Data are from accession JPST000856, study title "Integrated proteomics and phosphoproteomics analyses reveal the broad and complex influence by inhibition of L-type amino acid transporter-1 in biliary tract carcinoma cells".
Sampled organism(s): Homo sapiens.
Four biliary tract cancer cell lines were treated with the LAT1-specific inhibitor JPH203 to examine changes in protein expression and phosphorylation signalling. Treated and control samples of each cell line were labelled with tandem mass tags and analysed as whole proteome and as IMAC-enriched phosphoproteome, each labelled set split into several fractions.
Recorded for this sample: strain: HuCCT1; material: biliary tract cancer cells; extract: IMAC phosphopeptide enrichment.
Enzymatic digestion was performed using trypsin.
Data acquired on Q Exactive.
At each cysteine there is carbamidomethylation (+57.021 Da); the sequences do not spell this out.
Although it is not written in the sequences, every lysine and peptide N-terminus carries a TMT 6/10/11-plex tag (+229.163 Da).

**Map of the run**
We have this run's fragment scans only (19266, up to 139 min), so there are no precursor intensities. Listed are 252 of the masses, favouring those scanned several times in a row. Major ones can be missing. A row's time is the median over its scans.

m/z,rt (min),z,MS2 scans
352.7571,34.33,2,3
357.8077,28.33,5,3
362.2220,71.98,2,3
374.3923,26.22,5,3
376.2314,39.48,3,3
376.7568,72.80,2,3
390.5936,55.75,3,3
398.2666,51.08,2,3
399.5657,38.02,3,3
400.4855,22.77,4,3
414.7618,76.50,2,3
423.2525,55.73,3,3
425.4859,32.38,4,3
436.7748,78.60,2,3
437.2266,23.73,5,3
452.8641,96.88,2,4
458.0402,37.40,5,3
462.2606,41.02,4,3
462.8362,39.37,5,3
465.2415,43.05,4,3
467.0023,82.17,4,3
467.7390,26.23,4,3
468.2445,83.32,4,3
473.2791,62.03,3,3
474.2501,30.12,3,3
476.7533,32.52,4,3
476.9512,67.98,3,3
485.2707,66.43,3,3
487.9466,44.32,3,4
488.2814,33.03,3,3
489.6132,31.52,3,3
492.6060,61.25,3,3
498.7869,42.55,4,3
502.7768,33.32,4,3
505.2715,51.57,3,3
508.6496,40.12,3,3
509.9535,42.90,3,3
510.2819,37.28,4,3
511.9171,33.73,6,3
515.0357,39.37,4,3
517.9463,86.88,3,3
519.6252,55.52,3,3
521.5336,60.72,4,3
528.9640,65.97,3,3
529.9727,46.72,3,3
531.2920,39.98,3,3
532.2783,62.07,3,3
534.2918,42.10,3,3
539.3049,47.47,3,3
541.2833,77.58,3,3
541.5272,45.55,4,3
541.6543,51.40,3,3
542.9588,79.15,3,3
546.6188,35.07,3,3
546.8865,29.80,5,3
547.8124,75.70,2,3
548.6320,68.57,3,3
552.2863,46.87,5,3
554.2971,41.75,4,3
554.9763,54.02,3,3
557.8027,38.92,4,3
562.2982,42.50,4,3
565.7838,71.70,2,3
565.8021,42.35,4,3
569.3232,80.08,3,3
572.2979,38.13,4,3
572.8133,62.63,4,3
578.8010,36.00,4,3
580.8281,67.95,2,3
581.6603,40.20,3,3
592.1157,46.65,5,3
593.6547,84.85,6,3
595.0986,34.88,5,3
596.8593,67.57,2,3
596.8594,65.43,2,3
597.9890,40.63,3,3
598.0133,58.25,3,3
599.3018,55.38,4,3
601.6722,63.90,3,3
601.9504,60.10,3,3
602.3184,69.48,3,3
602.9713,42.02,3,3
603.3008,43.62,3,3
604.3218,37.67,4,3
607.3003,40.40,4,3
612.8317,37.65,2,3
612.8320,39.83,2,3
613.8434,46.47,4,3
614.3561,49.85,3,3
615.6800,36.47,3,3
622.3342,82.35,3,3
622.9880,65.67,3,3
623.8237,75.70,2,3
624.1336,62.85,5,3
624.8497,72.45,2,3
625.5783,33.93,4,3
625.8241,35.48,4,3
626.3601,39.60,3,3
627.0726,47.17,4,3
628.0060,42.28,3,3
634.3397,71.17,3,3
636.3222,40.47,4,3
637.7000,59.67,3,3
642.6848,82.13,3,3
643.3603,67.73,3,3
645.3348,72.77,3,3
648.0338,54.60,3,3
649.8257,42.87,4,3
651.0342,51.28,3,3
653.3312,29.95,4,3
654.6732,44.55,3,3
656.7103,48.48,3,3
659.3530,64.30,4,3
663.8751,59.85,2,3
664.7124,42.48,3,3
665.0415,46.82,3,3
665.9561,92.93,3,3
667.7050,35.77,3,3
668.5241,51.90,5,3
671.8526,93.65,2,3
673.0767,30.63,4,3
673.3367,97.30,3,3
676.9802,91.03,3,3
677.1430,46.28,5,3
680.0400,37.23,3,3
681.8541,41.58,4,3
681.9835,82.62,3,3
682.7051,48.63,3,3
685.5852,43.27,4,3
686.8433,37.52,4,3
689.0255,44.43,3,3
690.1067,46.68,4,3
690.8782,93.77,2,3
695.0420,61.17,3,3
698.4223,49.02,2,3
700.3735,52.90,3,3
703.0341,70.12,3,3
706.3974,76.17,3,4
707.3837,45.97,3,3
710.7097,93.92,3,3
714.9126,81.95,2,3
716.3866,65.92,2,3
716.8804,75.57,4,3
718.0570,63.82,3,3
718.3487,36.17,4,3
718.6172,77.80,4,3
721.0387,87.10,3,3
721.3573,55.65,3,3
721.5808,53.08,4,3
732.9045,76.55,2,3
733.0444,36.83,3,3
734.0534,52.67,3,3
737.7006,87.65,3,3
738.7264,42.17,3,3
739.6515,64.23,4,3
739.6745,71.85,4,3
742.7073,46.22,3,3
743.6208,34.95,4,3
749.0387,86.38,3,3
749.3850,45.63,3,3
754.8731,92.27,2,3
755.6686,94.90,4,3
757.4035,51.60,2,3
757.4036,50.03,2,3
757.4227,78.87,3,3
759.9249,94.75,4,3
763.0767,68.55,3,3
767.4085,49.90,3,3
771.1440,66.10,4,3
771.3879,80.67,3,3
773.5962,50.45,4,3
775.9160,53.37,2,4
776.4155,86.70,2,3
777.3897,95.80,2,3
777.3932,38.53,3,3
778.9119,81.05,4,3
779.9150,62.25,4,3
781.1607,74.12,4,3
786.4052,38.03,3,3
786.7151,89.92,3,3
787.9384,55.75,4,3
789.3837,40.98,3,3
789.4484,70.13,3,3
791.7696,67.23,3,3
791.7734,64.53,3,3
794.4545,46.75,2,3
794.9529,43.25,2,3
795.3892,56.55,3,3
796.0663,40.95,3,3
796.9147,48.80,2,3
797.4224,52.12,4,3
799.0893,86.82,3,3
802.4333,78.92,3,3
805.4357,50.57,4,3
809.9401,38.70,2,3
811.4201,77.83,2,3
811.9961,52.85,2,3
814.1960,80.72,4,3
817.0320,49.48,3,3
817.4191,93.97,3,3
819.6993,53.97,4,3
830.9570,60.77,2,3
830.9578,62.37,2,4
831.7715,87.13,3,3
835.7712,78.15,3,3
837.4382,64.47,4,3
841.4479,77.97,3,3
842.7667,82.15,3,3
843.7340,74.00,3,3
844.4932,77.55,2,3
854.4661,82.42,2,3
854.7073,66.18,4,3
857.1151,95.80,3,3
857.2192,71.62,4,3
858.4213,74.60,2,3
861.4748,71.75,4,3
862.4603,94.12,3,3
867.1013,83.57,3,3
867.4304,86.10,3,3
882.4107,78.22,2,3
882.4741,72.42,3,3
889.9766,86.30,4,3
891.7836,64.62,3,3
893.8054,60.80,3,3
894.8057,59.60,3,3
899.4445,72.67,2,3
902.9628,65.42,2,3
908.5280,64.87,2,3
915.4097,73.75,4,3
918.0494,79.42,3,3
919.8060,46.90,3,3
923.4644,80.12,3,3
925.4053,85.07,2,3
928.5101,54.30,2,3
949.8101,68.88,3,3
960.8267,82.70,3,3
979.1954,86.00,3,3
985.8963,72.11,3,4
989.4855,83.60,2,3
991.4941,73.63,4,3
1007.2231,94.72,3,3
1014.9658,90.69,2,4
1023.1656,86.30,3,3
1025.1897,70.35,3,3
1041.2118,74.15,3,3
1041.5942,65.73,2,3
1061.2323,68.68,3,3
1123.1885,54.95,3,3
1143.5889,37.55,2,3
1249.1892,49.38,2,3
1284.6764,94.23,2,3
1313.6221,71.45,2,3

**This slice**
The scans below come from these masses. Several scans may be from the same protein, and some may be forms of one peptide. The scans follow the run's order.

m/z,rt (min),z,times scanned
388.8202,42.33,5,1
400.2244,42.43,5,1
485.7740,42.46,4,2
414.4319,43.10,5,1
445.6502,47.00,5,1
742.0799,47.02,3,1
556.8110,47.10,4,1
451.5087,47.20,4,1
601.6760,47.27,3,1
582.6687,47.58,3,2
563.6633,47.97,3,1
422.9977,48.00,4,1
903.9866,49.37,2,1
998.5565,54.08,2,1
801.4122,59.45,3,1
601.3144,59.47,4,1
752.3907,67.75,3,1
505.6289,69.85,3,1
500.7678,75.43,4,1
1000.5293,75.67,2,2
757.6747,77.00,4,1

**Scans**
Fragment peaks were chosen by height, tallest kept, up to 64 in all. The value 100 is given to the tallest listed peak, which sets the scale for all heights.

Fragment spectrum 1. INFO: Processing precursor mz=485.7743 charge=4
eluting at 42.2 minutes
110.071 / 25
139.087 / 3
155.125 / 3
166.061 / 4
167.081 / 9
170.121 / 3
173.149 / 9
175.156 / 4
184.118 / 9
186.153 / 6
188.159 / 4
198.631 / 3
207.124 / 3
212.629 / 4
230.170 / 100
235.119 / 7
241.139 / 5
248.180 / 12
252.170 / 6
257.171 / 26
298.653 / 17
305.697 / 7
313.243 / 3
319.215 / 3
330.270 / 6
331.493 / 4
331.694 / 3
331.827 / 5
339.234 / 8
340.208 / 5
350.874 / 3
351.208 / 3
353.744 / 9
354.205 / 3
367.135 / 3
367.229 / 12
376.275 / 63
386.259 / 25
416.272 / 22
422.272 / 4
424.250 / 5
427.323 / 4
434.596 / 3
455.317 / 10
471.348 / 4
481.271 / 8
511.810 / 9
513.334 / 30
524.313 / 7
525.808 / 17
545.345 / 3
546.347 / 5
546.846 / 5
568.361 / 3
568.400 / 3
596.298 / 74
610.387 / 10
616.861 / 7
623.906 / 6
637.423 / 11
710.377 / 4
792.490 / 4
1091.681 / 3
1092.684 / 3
Ions assigned: 230.170: intact tag; 596.298: b4; 376.275: y1; 513.334: y2; 257.171: y2^2+; 110.071: imm H; 525.808: b6^2+; 298.653: b4^2+; 367.229: b1; 610.387: y3; 455.317: int(PK); 184.118: b1^2+; 481.271: b3; 339.234: a1; 305.697: y3^2+; 616.861: b8-H3PO4^2+; 235.119: int(PH); 623.906: y7-H3PO4^2+; 241.139: b3^2+; 340.208: y4-H3PO4^2+; 424.250: b2; 792.490: y5-H3PO4; 427.323: int(PK-CO); 212.629: b2^2+; 471.348: int(KL); 351.208: b6^3+ isotope; 350.874: b6^3+; 568.400: int(PKL); 207.124: int(PH-CO)
First choice: HGGDPKLS(ph)PHK
Assignment confidence: confident
Protein: Immortalization up-regulated protein (IMUP, Q9GZP8)

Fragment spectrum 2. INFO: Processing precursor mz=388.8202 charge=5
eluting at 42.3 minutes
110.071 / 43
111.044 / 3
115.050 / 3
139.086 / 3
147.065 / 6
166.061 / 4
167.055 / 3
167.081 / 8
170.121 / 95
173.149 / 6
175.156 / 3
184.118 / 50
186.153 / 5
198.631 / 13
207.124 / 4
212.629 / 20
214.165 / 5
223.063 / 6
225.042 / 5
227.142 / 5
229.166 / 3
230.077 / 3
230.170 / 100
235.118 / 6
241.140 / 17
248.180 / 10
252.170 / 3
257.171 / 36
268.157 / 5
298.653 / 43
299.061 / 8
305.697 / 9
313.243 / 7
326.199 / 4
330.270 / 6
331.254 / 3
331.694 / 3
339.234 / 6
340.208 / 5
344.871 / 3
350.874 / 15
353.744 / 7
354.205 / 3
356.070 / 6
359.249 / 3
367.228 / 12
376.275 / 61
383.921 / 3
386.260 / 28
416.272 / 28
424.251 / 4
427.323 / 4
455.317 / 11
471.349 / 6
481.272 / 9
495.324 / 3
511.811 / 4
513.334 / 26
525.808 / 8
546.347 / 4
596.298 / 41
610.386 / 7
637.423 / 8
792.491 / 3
Same neutral mass as scan 1, at another charge and at about the same time. Recurring here: that scan's b4^2+, b6^2+, b6^3+, y1, y2, y2^2+, y3 and y3^2+.
Ions assigned: 230.170: intact tag; 376.275: y1; 184.118: b1^2+; 110.071: imm H; 298.653: b4^2+; 596.298: b4; 257.171: y2^2+; 513.334: y2; 212.629: b2^2+; 241.140: b3^2+; 350.874: b6^3+; 367.228: b1; 455.317: int(PK); 305.697: y3^2+; 481.272: b3; 525.808: b6^2+; 610.386: y3; 471.349: int(KL); 339.234: a1; 235.118: int(PH); 340.208: y4-H3PO4^2+; 207.124: int(PH-CO); 424.251: b2; 427.323: int(PK-CO); 115.050: int(GG); 792.491: y5-H3PO4; 495.324: y2-H2O; 230.077: int(GGD); 359.249: y1-NH3
First choice: HGGDPKLS(ph)PHK
Assignment confidence: confident
Protein: Immortalization up-regulated protein (IMUP, Q9GZP8)

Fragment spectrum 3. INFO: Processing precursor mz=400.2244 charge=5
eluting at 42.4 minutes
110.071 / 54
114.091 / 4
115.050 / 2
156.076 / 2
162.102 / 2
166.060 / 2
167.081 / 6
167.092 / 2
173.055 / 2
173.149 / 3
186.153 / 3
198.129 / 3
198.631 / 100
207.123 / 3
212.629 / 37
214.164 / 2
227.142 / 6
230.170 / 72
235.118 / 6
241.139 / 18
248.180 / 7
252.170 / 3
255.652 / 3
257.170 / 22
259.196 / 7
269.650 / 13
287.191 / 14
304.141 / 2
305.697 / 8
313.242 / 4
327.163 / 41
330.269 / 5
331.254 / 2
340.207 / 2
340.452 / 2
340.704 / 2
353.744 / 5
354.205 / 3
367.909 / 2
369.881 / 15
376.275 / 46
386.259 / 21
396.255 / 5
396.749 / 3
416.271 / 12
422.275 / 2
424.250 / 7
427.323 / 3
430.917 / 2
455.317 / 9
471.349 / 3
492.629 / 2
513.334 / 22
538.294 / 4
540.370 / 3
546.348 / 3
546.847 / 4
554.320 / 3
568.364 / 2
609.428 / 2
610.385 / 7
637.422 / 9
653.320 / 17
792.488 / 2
Against scan 1, this peptide measures about 57.02 Da heavier. The peaks in common include scan 1's y1, y2, y2^2+, y3 and y3^2+. Shifted by that mass, divided by the ion's charge: that scan's b1 to 424.250 (b2 here), b1^2+ to 212.629 (b2^2+ here), b2^2+ to 241.139 (b3^2+ here), b3 to 538.294 (b4 here), b3^2+ to 269.650 (b4^2+ here).
Ions assigned: 230.170: intact tag; 110.071: imm H; 376.275: y1; 327.163: b5^2+; 212.629: b2^2+; 257.170: y2^2+; 513.334: y2; 241.139: b3^2+; 653.320: b5; 369.881: b7^3+; 287.191: b1; 269.650: b4^2+; 455.317: int(PK); 305.697: y3^2+; 424.250: b2; 259.196: a1; 610.385: y3; 235.118: int(PH); 396.255: a2; 538.294: b4; 427.323: int(PK-CO); 554.320: b7^2+; 471.349: int(KL); 207.123: int(PH-CO); 396.749: y5-H3PO4^2+; 340.207: y4-H3PO4^2+; 115.050: int(GG); 792.488: y5-H3PO4; 173.055: int(GD)
First choice: GHGGDPKLS(ph)PHK
Assignment confidence: confident
Protein: Immortalization up-regulated protein (IMUP, Q9GZP8)

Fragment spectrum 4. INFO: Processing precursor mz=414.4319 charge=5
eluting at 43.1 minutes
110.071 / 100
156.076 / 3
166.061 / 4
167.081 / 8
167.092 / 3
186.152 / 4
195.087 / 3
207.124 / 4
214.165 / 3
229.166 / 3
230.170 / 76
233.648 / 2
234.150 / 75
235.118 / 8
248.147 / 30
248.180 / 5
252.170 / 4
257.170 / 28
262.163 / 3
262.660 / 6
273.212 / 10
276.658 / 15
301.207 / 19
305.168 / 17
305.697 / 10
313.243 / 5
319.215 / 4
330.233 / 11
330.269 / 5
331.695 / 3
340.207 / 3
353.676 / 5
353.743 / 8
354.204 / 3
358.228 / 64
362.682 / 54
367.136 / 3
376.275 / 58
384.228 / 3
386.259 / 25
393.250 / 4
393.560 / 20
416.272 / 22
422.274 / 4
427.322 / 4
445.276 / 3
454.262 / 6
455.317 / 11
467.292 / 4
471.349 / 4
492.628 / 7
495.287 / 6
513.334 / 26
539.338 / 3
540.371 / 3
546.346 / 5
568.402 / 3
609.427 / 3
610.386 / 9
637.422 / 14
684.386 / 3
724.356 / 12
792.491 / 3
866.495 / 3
Against scan 3, the neutral mass is about 71.04 Da heavier. The peaks in common include that scan's y1, y2, y2^2+, y3 and y3^2+. Moved by the same mass, divided by the ion's charge: that scan's b1 to 358.228 (b2 here), b2 to 495.287 (b3 here), b2^2+ to 248.147 (b3^2+ here), b3^2+ to 276.658 (b4^2+ here), b4^2+ to 305.168 (b5^2+ here).
Ions assigned: 110.071: imm H; 230.170: intact tag; 358.228: b2; 376.275: y1; 362.682: b6^2+; 248.147: b3^2+; 257.170: y2^2+; 513.334: y2; 393.560: b8^3+; 301.207: b1; 305.168: b5^2+; 276.658: b4^2+; 724.356: b6; 330.233: a2; 455.317: int(PK); 305.697: y3^2+; 273.212: a1; 610.386: y3; 235.118: int(PH); 495.287: b3; 353.676: b6-H2O^2+; 467.292: a3; 471.349: int(KL); 207.124: int(PH-CO); 427.322: int(PK-CO); 340.207: y4-H3PO4^2+; 367.136: int(HGGD); 195.087: int(GH); 792.491: y5-H3PO4; 167.092: int(GH-CO); 568.402: int(PKL)
First choice: AGHGGDPKLS(ph)PHK
Assignment confidence: confident
Protein: Immortalization up-regulated protein (IMUP, Q9GZP8)

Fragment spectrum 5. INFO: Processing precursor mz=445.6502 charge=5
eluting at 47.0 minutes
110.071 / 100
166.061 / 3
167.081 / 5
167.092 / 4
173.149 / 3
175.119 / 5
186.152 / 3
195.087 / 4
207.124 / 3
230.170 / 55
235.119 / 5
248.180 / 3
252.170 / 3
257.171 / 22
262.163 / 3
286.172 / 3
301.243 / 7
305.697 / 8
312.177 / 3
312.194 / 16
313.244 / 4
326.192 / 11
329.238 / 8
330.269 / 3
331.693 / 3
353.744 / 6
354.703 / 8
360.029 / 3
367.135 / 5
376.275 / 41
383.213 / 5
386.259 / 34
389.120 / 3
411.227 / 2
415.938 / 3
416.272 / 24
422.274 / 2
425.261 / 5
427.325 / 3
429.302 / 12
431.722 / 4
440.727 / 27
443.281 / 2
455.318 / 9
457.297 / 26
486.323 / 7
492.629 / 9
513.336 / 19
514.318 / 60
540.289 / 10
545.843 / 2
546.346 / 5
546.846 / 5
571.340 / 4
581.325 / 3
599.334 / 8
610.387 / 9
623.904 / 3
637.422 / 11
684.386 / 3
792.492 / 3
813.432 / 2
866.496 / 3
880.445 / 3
Against scan 4, this peptide measures about 156.09 Da heavier. The peaks in common include that scan's y1, y2, y2^2+, y3 and y3^2+. Shifted by that mass, divided by the ion's charge: scan 4's b1 to 457.297 (b3 here), b2 to 514.318 (b4 here), b3^2+ to 326.192 (b5^2+ here), b4^2+ to 354.703 (b6^2+ here), b5^2+ to 383.213 (b7^2+ here).
Ions assigned: 110.071: imm H; 514.318: b4; 230.170: intact tag; 376.275: y1; 386.259: b2; 440.727: b8^2+; 457.297: b3; 257.171: y2^2+; 513.336: y2; 429.302: a3; 326.192: b5^2+; 610.387: y3; 455.318: int(PK); 329.238: b1; 305.697: y3^2+; 354.703: b6^2+; 486.323: a4; 301.243: a1; 235.119: int(PH); 367.135: int(HGGD); 383.213: b7^2+; 195.087: int(GH); 431.722: b8-H2O^2+; 167.092: int(GH-CO); 792.492: y5-H3PO4; 623.904: y7-H3PO4^2+; 207.124: int(PH-CO); 427.325: int(PK-CO); 880.445: b8
First choice: VGAGHGGDPKLS(ph)PHK
Assignment confidence: confident
Protein: Immortalization up-regulated protein (IMUP, Q9GZP8)

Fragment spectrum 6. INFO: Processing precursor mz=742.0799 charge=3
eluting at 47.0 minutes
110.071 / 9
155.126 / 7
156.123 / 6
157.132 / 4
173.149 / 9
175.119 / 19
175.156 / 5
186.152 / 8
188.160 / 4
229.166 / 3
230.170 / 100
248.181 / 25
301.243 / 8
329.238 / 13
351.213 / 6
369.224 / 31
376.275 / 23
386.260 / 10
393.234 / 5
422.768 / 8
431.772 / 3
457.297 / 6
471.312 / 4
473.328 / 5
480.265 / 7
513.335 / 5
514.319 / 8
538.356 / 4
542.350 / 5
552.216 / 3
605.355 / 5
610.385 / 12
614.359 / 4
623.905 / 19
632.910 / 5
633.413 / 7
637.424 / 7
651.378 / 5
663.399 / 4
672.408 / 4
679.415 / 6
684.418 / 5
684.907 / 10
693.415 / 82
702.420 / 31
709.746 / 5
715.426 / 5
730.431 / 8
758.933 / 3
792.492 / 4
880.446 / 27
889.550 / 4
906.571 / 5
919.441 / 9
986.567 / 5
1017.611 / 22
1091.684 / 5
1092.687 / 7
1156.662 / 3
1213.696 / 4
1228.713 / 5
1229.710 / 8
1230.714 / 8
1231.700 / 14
Same neutral mass as scan 5, in a different charge state and at about the same time. Shared peaks include that scan's b1, b2, b3, b4, b8, y1, y2 and y3.
Ions assigned: 230.170: intact tag; 880.446: b8; 376.275: y1; 623.905: y7-H3PO4^2+; 329.238: b1; 610.385: y3; 386.260: b2; 110.071: imm H; 301.243: a1; 1230.714: y6-H2O isotope; 514.319: b4; 1229.710: y6-H2O; 457.297: b3; 679.415: y4-H3PO4; 651.378: b5; 513.335: y2; 792.492: y5-H3PO4; 758.933: b12-H3PO4^2+
First choice: VGAGHGGDPKLS(ph)PHK
Assignment confidence: confident
Protein: Immortalization up-regulated protein (IMUP, Q9GZP8)

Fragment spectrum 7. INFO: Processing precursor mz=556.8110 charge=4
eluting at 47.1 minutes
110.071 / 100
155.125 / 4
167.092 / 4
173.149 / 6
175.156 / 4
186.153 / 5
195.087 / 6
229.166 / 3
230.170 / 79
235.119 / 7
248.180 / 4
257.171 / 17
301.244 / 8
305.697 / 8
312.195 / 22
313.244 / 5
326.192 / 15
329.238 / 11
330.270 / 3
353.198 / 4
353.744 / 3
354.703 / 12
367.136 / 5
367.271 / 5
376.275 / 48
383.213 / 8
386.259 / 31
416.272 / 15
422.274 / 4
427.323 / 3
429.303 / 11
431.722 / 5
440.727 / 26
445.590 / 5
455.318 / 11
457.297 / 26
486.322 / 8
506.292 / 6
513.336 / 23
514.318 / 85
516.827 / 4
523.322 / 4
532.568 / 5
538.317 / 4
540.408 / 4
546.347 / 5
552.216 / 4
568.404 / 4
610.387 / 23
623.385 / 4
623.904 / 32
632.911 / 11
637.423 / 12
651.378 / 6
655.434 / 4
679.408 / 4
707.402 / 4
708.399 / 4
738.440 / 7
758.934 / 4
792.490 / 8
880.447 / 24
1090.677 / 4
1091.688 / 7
The same neutral mass as scan 5, in a different charge state and at about the same time. Shared peaks include that scan's b7^2+, b8, b8^2+, y1, y2, y2^2+, y3 and y3^2+.
Ions assigned: 110.071: imm H; 514.318: b4; 230.170: intact tag; 376.275: y1; 623.904: y7-H3PO4^2+; 386.259: b2; 440.727: b8^2+; 457.297: b3; 880.447: b8; 513.336: y2; 610.387: y3; 257.171: y2^2+; 326.192: b5^2+; 354.703: b6^2+; 455.318: int(PK); 329.238: b1; 429.303: a3; 305.697: y3^2+; 301.244: a1; 792.490: y5-H3PO4; 383.213: b7^2+; 486.322: a4; 738.440: y10-H3PO4^2+; 235.119: int(PH); 195.087: int(GH); 651.378: b5; 431.722: b8-H2O^2+; 367.136: int(HGGD); 445.590: b10^3+; 708.399: b6; 167.092: int(GH-CO); 623.385: a5; 679.408: y4-H3PO4; 758.934: b12-H3PO4^2+; 568.404: int(PKL); 427.323: int(PK-CO)
First choice: VGAGHGGDPKLS(ph)PHK
Assignment confidence: confident
Protein: Immortalization up-regulated protein (IMUP, Q9GZP8)

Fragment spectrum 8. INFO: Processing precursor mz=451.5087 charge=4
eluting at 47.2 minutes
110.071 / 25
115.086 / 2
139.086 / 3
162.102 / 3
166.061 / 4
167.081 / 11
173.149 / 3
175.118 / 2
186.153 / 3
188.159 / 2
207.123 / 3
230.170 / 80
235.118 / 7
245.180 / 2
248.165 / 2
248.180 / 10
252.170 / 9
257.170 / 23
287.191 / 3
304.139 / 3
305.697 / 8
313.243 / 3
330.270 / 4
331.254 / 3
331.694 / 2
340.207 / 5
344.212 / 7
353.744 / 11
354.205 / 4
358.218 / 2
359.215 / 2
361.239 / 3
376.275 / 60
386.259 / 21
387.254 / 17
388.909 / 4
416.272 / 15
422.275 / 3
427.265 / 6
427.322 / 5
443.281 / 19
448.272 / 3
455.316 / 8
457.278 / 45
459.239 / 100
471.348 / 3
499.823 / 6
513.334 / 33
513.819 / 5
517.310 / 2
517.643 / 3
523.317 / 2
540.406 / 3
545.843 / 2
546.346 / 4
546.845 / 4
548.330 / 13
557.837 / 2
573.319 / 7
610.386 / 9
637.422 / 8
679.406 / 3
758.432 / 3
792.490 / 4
Against scan 2, the neutral mass is about 137.06 Da lighter. The peaks in common include that scan's y1, y2, y2^2+, y3 and y3^2+. Moved by the same mass, divided by the ion's charge: scan 2's b2 to 287.191 (b1 here), b3 to 344.212 (b2 here), b4 to 459.239 (b3 here), b6^2+ to 457.278 (b5^2+ here).
Ions assigned: 459.239: b3; 230.170: intact tag; 376.275: y1; 457.278: b5^2+; 513.334: y2; 110.071: imm H; 257.170: y2^2+; 548.330: b7-H3PO4^2+; 610.386: y3; 455.316: int(PK); 305.697: y3^2+; 344.212: b2; 235.118: int(PH); 340.207: y4-H3PO4^2+; 513.819: b6^2+; 427.322: int(PK-CO); 792.490: y5-H3PO4; 471.348: int(KL); 207.123: int(PH-CO); 679.406: y4-H3PO4; 448.272: b5-H2O^2+; 287.191: b1
First choice: GGDPKLS(ph)PHK
Assignment confidence: confident
Protein: Immortalization up-regulated protein (IMUP, Q9GZP8)

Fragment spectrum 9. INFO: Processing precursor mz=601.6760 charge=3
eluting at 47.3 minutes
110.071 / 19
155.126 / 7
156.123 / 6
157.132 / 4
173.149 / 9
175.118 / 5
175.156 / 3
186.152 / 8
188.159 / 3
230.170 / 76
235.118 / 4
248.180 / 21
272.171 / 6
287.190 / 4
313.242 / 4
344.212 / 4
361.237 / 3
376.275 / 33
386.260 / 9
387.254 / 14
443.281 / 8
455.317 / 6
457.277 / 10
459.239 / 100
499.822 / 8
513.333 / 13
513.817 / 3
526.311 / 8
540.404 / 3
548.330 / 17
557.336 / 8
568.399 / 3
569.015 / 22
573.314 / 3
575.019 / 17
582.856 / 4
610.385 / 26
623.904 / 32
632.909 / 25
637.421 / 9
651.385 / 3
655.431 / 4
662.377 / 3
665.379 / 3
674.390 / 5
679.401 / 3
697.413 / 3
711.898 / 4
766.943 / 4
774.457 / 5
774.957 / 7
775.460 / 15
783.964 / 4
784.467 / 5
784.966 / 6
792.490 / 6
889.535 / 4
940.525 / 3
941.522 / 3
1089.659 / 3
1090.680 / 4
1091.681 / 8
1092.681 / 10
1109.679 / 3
Same neutral mass as scan 8, at another charge and at about the same time. The peaks in common include that scan's b1, b2, b3, b5^2+, b6^2+, y1, y2 and y3.
Ions assigned: 459.239: b3; 230.170: intact tag; 376.275: y1; 623.904: y7-H3PO4^2+; 610.385: y3; 569.015: precursor-H3PO4^3+; 110.071: imm H; 548.330: b7-H3PO4^2+; 513.333: y2; 457.277: b5^2+; 792.490: y5-H3PO4; 455.317: int(PK); 344.212: b2; 235.118: int(PH); 287.190: b1; 665.379: b9-H3PO4^2+; 568.399: int(PKL); 513.817: b6^2+; 679.401: y4-H3PO4
First choice: GGDPKLS(ph)PHK
Assignment confidence: confident
Protein: Immortalization up-regulated protein (IMUP, Q9GZP8)

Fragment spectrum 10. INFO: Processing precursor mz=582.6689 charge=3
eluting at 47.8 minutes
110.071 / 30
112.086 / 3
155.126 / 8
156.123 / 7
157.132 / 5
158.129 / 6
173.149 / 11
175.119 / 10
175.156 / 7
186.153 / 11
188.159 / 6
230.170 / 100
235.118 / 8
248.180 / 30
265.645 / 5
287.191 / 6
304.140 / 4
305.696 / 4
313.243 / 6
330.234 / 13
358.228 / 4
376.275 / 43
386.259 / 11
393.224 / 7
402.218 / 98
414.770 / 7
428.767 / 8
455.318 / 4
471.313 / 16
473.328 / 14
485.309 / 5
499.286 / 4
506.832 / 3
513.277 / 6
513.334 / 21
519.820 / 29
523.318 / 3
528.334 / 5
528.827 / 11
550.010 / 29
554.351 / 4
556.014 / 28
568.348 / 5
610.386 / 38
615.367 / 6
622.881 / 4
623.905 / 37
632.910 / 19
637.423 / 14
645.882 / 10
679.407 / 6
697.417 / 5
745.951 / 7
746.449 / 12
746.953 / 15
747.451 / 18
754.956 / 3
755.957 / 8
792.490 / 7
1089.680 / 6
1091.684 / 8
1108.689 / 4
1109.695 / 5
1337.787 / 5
Against scan 8, this peptide measures about 57.02 Da lighter. Shared peaks include that scan's b1, y1, y2, y3 and y3^2+. Shifted by that mass, divided by the ion's charge: scan 8's b3 to 402.218 (b2 here), b5^2+ to 428.767 (b4^2+ here), b6^2+ to 485.309 (b5^2+ here).
Ions assigned: 230.170: intact tag; 402.218: b2; 376.275: y1; 610.386: y3; 623.905: y7-H3PO4^2+; 110.071: imm H; 519.820: b6-H3PO4^2+; 550.010: precursor-H3PO4^3+; 513.334: y2; 235.118: int(PH); 428.767: b4^2+; 792.490: y5-H3PO4; 287.191: b1; 615.367: y6-H2O^2+; 679.407: y4-H3PO4; 485.309: b5^2+; 568.348: b7-H3PO4^2+; 455.318: int(PK); 305.696: y3^2+
First choice: GDPKLS(ph)PHK
Assignment confidence: confident
Protein: Immortalization up-regulated protein (IMUP, Q9GZP8)

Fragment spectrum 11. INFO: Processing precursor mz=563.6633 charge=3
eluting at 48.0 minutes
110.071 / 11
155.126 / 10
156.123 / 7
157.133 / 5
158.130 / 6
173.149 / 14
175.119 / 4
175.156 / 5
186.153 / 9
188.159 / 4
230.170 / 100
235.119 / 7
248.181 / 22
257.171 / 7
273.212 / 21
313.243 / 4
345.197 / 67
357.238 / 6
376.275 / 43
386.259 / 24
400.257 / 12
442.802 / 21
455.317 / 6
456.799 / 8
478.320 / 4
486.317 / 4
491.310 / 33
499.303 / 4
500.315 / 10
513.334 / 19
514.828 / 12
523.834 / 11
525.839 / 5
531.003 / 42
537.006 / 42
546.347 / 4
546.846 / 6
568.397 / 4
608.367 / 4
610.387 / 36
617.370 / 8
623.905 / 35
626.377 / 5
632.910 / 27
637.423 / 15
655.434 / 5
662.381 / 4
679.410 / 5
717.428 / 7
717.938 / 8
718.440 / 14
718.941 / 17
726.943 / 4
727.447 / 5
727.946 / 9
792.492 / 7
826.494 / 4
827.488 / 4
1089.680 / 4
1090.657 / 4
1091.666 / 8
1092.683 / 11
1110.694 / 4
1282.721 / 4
Relative to scan 10, the neutral mass is about 57.02 Da lighter. The peaks in common include scan 10's y1, y2 and y3. Shifted by that mass, divided by the ion's charge: scan 10's b2 to 345.197 (b1 here), b4^2+ to 400.257 (b3^2+ here), b5^2+ to 456.799 (b4^2+ here).
Ions assigned: 230.170: intact tag; 345.197: b1; 376.275: y1; 531.003: precursor-H3PO4^3+; 610.387: y3; 623.905: y7-H3PO4^2+; 491.310: b5-H3PO4^2+; 513.334: y2; 400.257: b3^2+; 110.071: imm H; 456.799: b4^2+; 257.171: y2^2+; 792.492: y5-H3PO4; 679.410: y4-H3PO4; 568.397: int(PKL); 608.367: b7-H3PO4^2+
First choice: DPKLS(ph)PHK
Assignment confidence: confident
Protein: Immortalization up-regulated protein (IMUP, Q9GZP8)

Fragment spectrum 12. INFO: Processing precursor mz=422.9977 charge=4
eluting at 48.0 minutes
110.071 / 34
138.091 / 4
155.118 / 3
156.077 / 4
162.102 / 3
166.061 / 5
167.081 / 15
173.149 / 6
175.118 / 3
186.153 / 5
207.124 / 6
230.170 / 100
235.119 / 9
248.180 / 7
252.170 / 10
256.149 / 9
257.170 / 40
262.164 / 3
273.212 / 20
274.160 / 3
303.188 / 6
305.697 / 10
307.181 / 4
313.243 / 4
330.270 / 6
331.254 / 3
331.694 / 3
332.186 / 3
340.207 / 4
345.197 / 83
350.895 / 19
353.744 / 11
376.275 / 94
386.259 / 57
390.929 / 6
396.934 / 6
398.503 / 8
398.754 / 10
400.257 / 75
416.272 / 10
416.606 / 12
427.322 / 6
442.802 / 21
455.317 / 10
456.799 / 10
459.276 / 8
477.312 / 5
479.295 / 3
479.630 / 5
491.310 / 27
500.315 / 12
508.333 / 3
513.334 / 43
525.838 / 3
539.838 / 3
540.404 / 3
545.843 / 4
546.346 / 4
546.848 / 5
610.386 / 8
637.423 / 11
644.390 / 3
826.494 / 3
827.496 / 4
Same neutral mass as scan 11, at another charge and at about the same time. Recurring here: scan 11's b1, b3^2+, b4^2+, y1, y2, y2^2+ and y3.
Ions assigned: 230.170: intact tag; 376.275: y1; 345.197: b1; 400.257: b3^2+; 513.334: y2; 257.170: y2^2+; 110.071: imm H; 491.310: b5-H3PO4^2+; 455.317: int(PK); 398.754: precursor-H3PO4^4+ isotope; 305.697: y3^2+; 456.799: b4^2+; 235.119: int(PH); 610.386: y3; 398.503: precursor-H3PO4^4+; 207.124: int(PH-CO); 427.322: int(PK-CO); 340.207: y4-H3PO4^2+; 539.838: b6-H3PO4^2+
First choice: DPKLS(ph)PHK
Assignment confidence: confident
Protein: Immortalization up-regulated protein (IMUP, Q9GZP8)

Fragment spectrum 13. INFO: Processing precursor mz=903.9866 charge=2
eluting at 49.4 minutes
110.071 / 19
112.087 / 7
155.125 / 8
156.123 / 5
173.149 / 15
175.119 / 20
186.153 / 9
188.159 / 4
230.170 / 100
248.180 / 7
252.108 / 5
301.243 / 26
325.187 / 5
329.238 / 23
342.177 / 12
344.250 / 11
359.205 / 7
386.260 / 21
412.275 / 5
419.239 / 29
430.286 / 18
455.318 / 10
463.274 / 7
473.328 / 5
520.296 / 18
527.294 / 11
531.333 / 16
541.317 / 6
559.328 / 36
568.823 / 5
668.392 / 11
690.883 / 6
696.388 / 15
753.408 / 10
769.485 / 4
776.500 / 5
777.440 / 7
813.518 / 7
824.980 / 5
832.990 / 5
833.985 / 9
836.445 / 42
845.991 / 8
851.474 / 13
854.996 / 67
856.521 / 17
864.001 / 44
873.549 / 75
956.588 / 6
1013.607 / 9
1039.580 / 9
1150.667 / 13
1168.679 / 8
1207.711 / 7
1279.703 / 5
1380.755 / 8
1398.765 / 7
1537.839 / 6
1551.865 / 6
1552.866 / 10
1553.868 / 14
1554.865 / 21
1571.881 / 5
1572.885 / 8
Ions assigned: 230.170: intact tag; 873.549: y5; 854.996: precursor-H3PO4^2+; 836.445: b6-H3PO4; 559.328: b3; 419.239: y3; 301.243: a1; 329.238: b1; 175.119: y1; 110.071: imm H; 430.286: b2; 856.521: y5-NH3; 531.333: a3; 696.388: b4; 1150.667: y8-H3PO4; 668.392: a4; 753.408: b5; 455.318: int(PK); 1013.607: y7-H3PO4; 1380.755: y10-H3PO4; 112.087: imm R-NH3; 956.588: y6-H3PO4; 541.317: b3-H2O; 690.883: y10-H3PO4^2+; 1279.703: y9-H3PO4; 412.275: b2-H2O; 776.500: y4
First choice: VTEHGT(ph)PKPFR
Assignment confidence: confident
Protein: Rho guanine nucleotide exchange factor 12 (ARHGEF12, Q9NZN5)

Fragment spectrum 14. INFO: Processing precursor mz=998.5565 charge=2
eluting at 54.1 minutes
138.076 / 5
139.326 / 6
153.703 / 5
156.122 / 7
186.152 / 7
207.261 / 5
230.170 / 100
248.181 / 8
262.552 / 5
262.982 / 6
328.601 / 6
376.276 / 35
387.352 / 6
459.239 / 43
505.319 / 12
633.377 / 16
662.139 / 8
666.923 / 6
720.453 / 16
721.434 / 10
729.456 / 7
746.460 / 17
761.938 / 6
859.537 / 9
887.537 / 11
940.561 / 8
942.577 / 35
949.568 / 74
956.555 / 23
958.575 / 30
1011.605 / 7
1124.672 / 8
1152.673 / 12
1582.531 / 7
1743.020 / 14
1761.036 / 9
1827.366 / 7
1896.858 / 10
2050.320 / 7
Ions assigned: 230.170: intact tag; 949.568: precursor-H3PO4^2+; 459.239: b3; 942.577: y6; 376.276: y1; 956.555: b6-H3PO4; 746.460: y4; 633.377: y3; 720.453: y9-H3PO4^2+; 1152.673: b8-H3PO4; 505.319: y2; 887.537: b5; 859.537: a5; 1011.605: y7-H3PO4; 761.938: b11-H3PO4^2+
First choice: GGDAKS(ph)PVLQEK
Assignment confidence: confident
Protein: Zinc finger protein 316 (ZNF316, A6NFI3)

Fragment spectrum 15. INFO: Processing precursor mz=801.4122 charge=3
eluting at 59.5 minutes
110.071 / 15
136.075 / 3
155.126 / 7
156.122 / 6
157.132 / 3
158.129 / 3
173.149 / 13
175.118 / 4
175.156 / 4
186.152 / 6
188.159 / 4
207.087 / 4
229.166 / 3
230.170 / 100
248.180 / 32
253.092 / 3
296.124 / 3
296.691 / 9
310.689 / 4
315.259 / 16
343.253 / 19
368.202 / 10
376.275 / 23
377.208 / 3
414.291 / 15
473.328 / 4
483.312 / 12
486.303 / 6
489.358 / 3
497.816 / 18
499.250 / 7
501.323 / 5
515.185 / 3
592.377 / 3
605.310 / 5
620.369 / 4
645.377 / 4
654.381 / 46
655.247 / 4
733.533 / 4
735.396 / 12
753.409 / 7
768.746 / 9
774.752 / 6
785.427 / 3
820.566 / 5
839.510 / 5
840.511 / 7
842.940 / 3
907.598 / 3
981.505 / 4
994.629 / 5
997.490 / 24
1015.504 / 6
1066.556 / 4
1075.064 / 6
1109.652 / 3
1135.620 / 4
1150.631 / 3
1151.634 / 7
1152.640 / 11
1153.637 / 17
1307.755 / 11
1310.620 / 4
Ions assigned: 230.170: intact tag; 654.381: y8^2+; 997.490: b7-H3PO4; 376.275: y1; 343.253: b1; 497.816: y5^2+; 315.259: a1; 110.071: imm H; 414.291: b2; 735.396: b5-H3PO4; 483.312: b3-H3PO4; 1307.755: y8; 368.202: b5-H3PO4^2+; 768.746: precursor-H3PO4^3+; 499.250: b7-H3PO4^2+; 994.629: y5; 820.566: y3; 645.377: y8-H2O^2+; 981.505: y14-H3PO4^2+; 310.689: b4-H3PO4^2+; 1310.620: b10-H3PO4; 733.533: y2; 620.369: b4-H3PO4; 907.598: y4; 785.427: y10^2+; 1109.652: y6; 253.092: int(HD); 842.940: y11^2+; 515.185: int(HDFD)
First choice: IAS(ph)HDFDPTDSSSKK
Assignment confidence: confident
Protein: Rho guanine nucleotide exchange factor 12 (ARHGEF12, Q9NZN5)

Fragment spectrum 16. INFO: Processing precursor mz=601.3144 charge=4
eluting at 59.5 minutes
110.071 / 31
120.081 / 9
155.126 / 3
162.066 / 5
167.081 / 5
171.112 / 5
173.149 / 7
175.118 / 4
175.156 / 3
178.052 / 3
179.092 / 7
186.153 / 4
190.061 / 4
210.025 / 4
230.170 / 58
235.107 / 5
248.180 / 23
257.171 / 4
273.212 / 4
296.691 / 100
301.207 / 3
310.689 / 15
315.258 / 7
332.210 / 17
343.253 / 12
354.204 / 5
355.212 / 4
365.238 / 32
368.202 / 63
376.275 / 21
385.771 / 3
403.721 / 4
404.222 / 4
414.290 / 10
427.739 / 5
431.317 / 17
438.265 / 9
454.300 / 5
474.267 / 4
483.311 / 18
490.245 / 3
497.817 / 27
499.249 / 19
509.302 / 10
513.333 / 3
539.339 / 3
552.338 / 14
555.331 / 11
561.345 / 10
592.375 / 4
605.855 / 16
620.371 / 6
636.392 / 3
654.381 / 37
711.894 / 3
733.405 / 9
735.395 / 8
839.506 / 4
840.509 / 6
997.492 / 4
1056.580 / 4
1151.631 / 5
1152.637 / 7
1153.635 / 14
The same neutral mass as scan 15, in a different charge state and at about the same time. Shared peaks include scan 15's b1, b2, y1, y5^2+ and y8^2+.
Ions assigned: 368.202: b5-H3PO4^2+; 230.170: intact tag; 654.381: y8^2+; 110.071: imm H; 497.817: y5^2+; 376.275: y1; 499.249: b7-H3PO4^2+; 483.311: b3-H3PO4; 605.855: y7^2+; 310.689: b4-H3PO4^2+; 343.253: b1; 555.331: y6^2+; 414.290: b2; 120.081: imm F; 735.395: b5-H3PO4; 315.258: a1; 620.371: b4-H3PO4; 454.300: y4^2+; 997.492: b7-H3PO4; 711.894: y9^2+
First choice: IAS(ph)HDFDPTDSSSKK
Assignment confidence: fairly confident
Protein: Rho guanine nucleotide exchange factor 12 (ARHGEF12, Q9NZN5)

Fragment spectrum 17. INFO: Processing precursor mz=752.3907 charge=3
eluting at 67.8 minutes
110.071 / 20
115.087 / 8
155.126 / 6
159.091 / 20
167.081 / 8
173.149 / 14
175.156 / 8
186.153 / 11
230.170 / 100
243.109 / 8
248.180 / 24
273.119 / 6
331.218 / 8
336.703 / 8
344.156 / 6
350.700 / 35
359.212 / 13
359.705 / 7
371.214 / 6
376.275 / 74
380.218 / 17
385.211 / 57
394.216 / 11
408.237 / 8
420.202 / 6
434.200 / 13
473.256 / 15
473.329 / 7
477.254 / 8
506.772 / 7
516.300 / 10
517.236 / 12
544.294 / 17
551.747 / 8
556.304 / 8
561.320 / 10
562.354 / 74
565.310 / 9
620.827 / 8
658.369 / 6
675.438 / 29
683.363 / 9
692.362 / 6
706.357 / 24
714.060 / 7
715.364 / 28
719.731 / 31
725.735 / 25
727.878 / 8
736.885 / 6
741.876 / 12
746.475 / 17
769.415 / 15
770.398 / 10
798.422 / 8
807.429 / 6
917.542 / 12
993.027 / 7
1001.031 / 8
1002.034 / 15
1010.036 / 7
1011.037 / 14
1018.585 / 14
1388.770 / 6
Ions assigned: 230.170: intact tag; 562.354: y2; 376.275: y1; 385.211: b5-H3PO4^2+; 350.700: b4^2+; 719.731: precursor-H3PO4^3+; 675.438: y3; 706.357: b12-H3PO4^2+; 159.091: imm W; 746.475: y4; 544.294: b3; 473.256: b2; 769.415: b5-H3PO4; 1018.585: y7; 359.212: b1; 434.200: b5^2+; 917.542: y6; 517.236: b7-H2O^2+; 741.876: b13-H3PO4^2+; 516.300: a3; 683.363: b4-NH3; 477.254: b7-H3PO4^2+; 620.827: b10-H3PO4^2+; 243.109: int(GNA); 798.422: b14-H3PO4^2+; 331.218: a1; 1388.770: y11; 273.119: int(TGN); 344.156: int(TGNA)
First choice: ENARS(ph)PSSVTGNALWK
Assignment confidence: fairly confident
Protein: Telomeric repeat-binding factor 2-interacting protein 1 (TERF2IP, Q9NYB0)

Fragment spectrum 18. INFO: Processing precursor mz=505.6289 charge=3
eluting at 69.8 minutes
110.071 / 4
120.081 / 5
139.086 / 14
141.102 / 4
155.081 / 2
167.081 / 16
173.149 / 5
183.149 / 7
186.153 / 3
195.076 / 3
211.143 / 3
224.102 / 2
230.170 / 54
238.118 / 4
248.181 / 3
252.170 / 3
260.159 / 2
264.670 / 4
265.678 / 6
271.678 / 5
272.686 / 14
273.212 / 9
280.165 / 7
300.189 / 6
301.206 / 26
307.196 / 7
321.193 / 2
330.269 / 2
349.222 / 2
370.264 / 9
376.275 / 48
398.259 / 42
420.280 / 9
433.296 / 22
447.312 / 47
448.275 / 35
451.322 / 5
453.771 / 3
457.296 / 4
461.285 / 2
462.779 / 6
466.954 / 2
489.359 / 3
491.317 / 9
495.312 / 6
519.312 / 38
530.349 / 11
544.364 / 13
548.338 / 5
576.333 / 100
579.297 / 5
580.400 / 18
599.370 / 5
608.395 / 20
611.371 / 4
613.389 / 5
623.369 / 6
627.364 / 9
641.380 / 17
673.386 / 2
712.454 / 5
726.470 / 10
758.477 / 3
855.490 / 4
Ions assigned: 230.170: intact tag; 376.275: y1; 398.259: b2; 433.296: y2; 608.395: b4; 580.400: a4; 530.349: y3; 370.264: a2; 265.678: y3^2+; 495.312: b3; 300.189: y4-H3PO4^2+; 599.370: y4-H3PO4; 712.454: y5-H3PO4
First choice: PAPLPLS(ph)PGK
Assignment confidence: fairly confident

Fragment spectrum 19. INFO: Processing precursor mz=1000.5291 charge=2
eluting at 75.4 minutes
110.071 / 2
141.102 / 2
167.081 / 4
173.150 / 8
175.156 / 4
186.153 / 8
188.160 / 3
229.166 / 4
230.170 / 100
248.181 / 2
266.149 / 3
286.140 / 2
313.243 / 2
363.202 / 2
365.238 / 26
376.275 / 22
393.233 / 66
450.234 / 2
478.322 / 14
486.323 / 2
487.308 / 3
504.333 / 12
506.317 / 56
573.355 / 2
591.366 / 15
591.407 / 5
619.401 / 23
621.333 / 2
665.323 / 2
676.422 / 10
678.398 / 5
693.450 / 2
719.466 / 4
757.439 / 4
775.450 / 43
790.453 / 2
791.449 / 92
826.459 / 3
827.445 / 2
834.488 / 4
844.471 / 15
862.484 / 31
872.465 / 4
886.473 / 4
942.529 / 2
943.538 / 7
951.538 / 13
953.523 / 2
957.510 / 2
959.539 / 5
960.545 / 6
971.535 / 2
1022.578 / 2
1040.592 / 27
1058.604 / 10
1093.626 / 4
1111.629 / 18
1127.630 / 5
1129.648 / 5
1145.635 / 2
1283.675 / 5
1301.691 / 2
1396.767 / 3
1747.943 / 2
Ions assigned: 230.170: intact tag; 791.449: b5; 393.233: b1; 506.317: b2; 775.450: y5; 862.484: b6; 1040.592: b8-H2O; 365.238: a1; 619.401: b3; 376.275: y1; 1111.629: y9-H3PO4; 591.366: y3; 844.471: b6-H2O; 478.322: a2; 951.538: precursor-H3PO4^2+; 504.333: y2; 676.422: b4; 1058.604: b8; 943.538: y7-H3PO4; 1283.675: y11-H3PO4; 1127.630: b9-H3PO4; 678.398: y4; 959.539: b7; 591.407: a3; 834.488: a6; 757.439: y5-H2O; 1396.767: y12-H3PO4; 487.308: y2-NH3; 573.355: y3-H2O; 486.323: y2-H2O; 286.140: int(LGD)
First choice: YLLGDAPVS(ph)PSSQK
Assignment confidence: confident
Protein: Telomeric repeat-binding factor 2-interacting protein 1 (TERF2IP, Q9NYB0)

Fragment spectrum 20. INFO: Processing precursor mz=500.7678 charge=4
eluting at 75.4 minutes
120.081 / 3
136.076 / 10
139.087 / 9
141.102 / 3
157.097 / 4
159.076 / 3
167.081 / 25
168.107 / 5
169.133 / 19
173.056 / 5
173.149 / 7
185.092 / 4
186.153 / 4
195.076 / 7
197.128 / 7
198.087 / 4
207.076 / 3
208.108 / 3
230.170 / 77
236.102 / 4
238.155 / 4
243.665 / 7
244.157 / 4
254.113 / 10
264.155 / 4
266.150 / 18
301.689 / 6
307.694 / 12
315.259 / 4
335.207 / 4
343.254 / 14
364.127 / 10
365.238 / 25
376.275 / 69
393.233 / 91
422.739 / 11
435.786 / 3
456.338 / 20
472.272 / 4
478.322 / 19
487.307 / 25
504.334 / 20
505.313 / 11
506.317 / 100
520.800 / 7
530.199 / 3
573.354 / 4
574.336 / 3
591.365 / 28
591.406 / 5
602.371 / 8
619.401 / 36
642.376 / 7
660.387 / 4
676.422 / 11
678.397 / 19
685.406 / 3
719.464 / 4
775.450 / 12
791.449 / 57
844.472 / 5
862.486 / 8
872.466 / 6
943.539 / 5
The same neutral mass as scan 19, in a different charge state and at about the same time. The peaks in common include scan 19's b4, b5, b6, y1, y2, y3, y4 and y5.
Ions assigned: 506.317: b2; 393.233: b1; 230.170: intact tag; 376.275: y1; 791.449: b5; 619.401: b3; 591.365: y3; 365.238: a1; 167.081: int(PS-H2O); 487.307: y2-NH3; 504.334: y2; 478.322: a2; 169.133: int(PV-CO); 678.397: y4; 775.450: y5; 676.422: b4; 422.739: y6-H3PO4^2+; 136.076: imm Y; 364.127: int(PVS(ph)); 862.486: b6; 197.128: int(PV); 520.800: y8-H3PO4^2+; 844.472: b6-H2O; 591.406: a3; 173.056: int(GD); 943.539: y7-H3PO4; 244.157: y2-NH3^2+; 157.097: int(PS-CO); 660.387: y4-H2O; 573.354: y3-H2O; 472.272: y7-H3PO4^2+; 185.092: int(PS); 574.336: y3-NH3
First choice: YLLGDAPVS(ph)PSSQK
Assignment confidence: confident
Protein: Telomeric repeat-binding factor 2-interacting protein 1 (TERF2IP, Q9NYB0)

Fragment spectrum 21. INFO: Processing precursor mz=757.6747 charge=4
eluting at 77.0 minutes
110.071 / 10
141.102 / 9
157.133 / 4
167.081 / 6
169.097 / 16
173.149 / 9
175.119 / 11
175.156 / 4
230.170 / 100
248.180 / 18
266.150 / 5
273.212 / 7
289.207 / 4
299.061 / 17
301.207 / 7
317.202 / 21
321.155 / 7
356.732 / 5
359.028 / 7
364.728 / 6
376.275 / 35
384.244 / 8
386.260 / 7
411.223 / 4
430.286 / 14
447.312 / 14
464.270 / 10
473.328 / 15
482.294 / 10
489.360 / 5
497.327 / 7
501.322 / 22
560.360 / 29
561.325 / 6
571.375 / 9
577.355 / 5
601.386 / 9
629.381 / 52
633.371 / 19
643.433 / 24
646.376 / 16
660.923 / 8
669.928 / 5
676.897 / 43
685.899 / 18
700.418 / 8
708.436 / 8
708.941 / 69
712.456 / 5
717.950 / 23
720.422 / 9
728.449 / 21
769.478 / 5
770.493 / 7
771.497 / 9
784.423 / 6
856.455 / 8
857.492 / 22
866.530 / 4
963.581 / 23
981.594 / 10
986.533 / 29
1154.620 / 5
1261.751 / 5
Ions assigned: 230.170: intact tag; 629.381: b4; 376.275: y1; 986.533: b7; 643.433: y4; 963.581: y8-H3PO4; 857.492: b6; 501.322: b3; 728.449: b5; 317.202: b1; 473.328: a3; 430.286: b2; 447.312: y2; 482.294: y8-H3PO4^2+; 571.375: int(NVK); 601.386: a4; 660.923: y9-H3PO4^2+; 700.418: int(ENVK); 1154.620: b9; 769.478: y6-H3PO4; 712.456: y5-H3PO4; 356.732: y5-H3PO4^2+; 289.207: a1; 411.223: int(EPAI); 866.530: y7-H3PO4
First choice: SLAQVEEPAIENVKPPGS(ph)PVAK
Assignment confidence: confident
Protein: DNA helicase MCM9 (MCM9, Q9NXL9)

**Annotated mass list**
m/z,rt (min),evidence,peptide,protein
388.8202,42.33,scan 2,HGGDPKLS(ph)PHK,IMUP
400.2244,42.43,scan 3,GHGGDPKLS(ph)PHK,IMUP
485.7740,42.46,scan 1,HGGDPKLS(ph)PHK,IMUP
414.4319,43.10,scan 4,AGHGGDPKLS(ph)PHK,IMUP
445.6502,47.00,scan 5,VGAGHGGDPKLS(ph)PHK,IMUP
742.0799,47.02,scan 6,VGAGHGGDPKLS(ph)PHK,IMUP
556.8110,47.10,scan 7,VGAGHGGDPKLS(ph)PHK,IMUP
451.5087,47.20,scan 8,GGDPKLS(ph)PHK,IMUP
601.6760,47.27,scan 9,GGDPKLS(ph)PHK,IMUP
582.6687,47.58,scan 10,GDPKLS(ph)PHK,IMUP
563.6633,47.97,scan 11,DPKLS(ph)PHK,IMUP
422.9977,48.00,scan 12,DPKLS(ph)PHK,IMUP
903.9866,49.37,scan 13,VTEHGT(ph)PKPFR,ARHGEF12
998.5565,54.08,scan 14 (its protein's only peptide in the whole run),GGDAKS(ph)PVLQEK,ZNF316 (rests on one peptide)
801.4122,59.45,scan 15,IAS(ph)HDFDPTDSSSKK,ARHGEF12
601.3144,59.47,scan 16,IAS(ph)HDFDPTDSSSKK,ARHGEF12
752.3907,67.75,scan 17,ENARS(ph)PSSVTGNALWK,TERF2IP
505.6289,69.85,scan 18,PAPLPLS(ph)PGK,-
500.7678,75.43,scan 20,YLLGDAPVS(ph)PSSQK,TERF2IP
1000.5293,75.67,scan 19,YLLGDAPVS(ph)PSSQK,TERF2IP
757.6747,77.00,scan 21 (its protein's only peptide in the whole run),SLAQVEEPAIENVKPPGS(ph)PVAK,MCM9 (rests on one peptide)

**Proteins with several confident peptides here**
- Scans 1, 2, 3, 4, 5, 6, 7, 8, 9, 10, 11 and 12: 7 peptides of Immortalization up-regulated protein (IMUP, Q9GZP8). These scans cover residues 18-32 of its 106 residues.
- Scans 13, 15 and 16: 2 peptides of Rho guanine nucleotide exchange factor 12 (ARHGEF12, Q9NZN5). These scans cover residues 39-53 and 731-741 of its 1544 residues.
- Scans 17, 19 and 20: 2 peptides of Telomeric repeat-binding factor 2-interacting protein 1 (TERF2IP, Q9NYB0). These scans cover residues 150-165 and 195-208 of its 399 residues.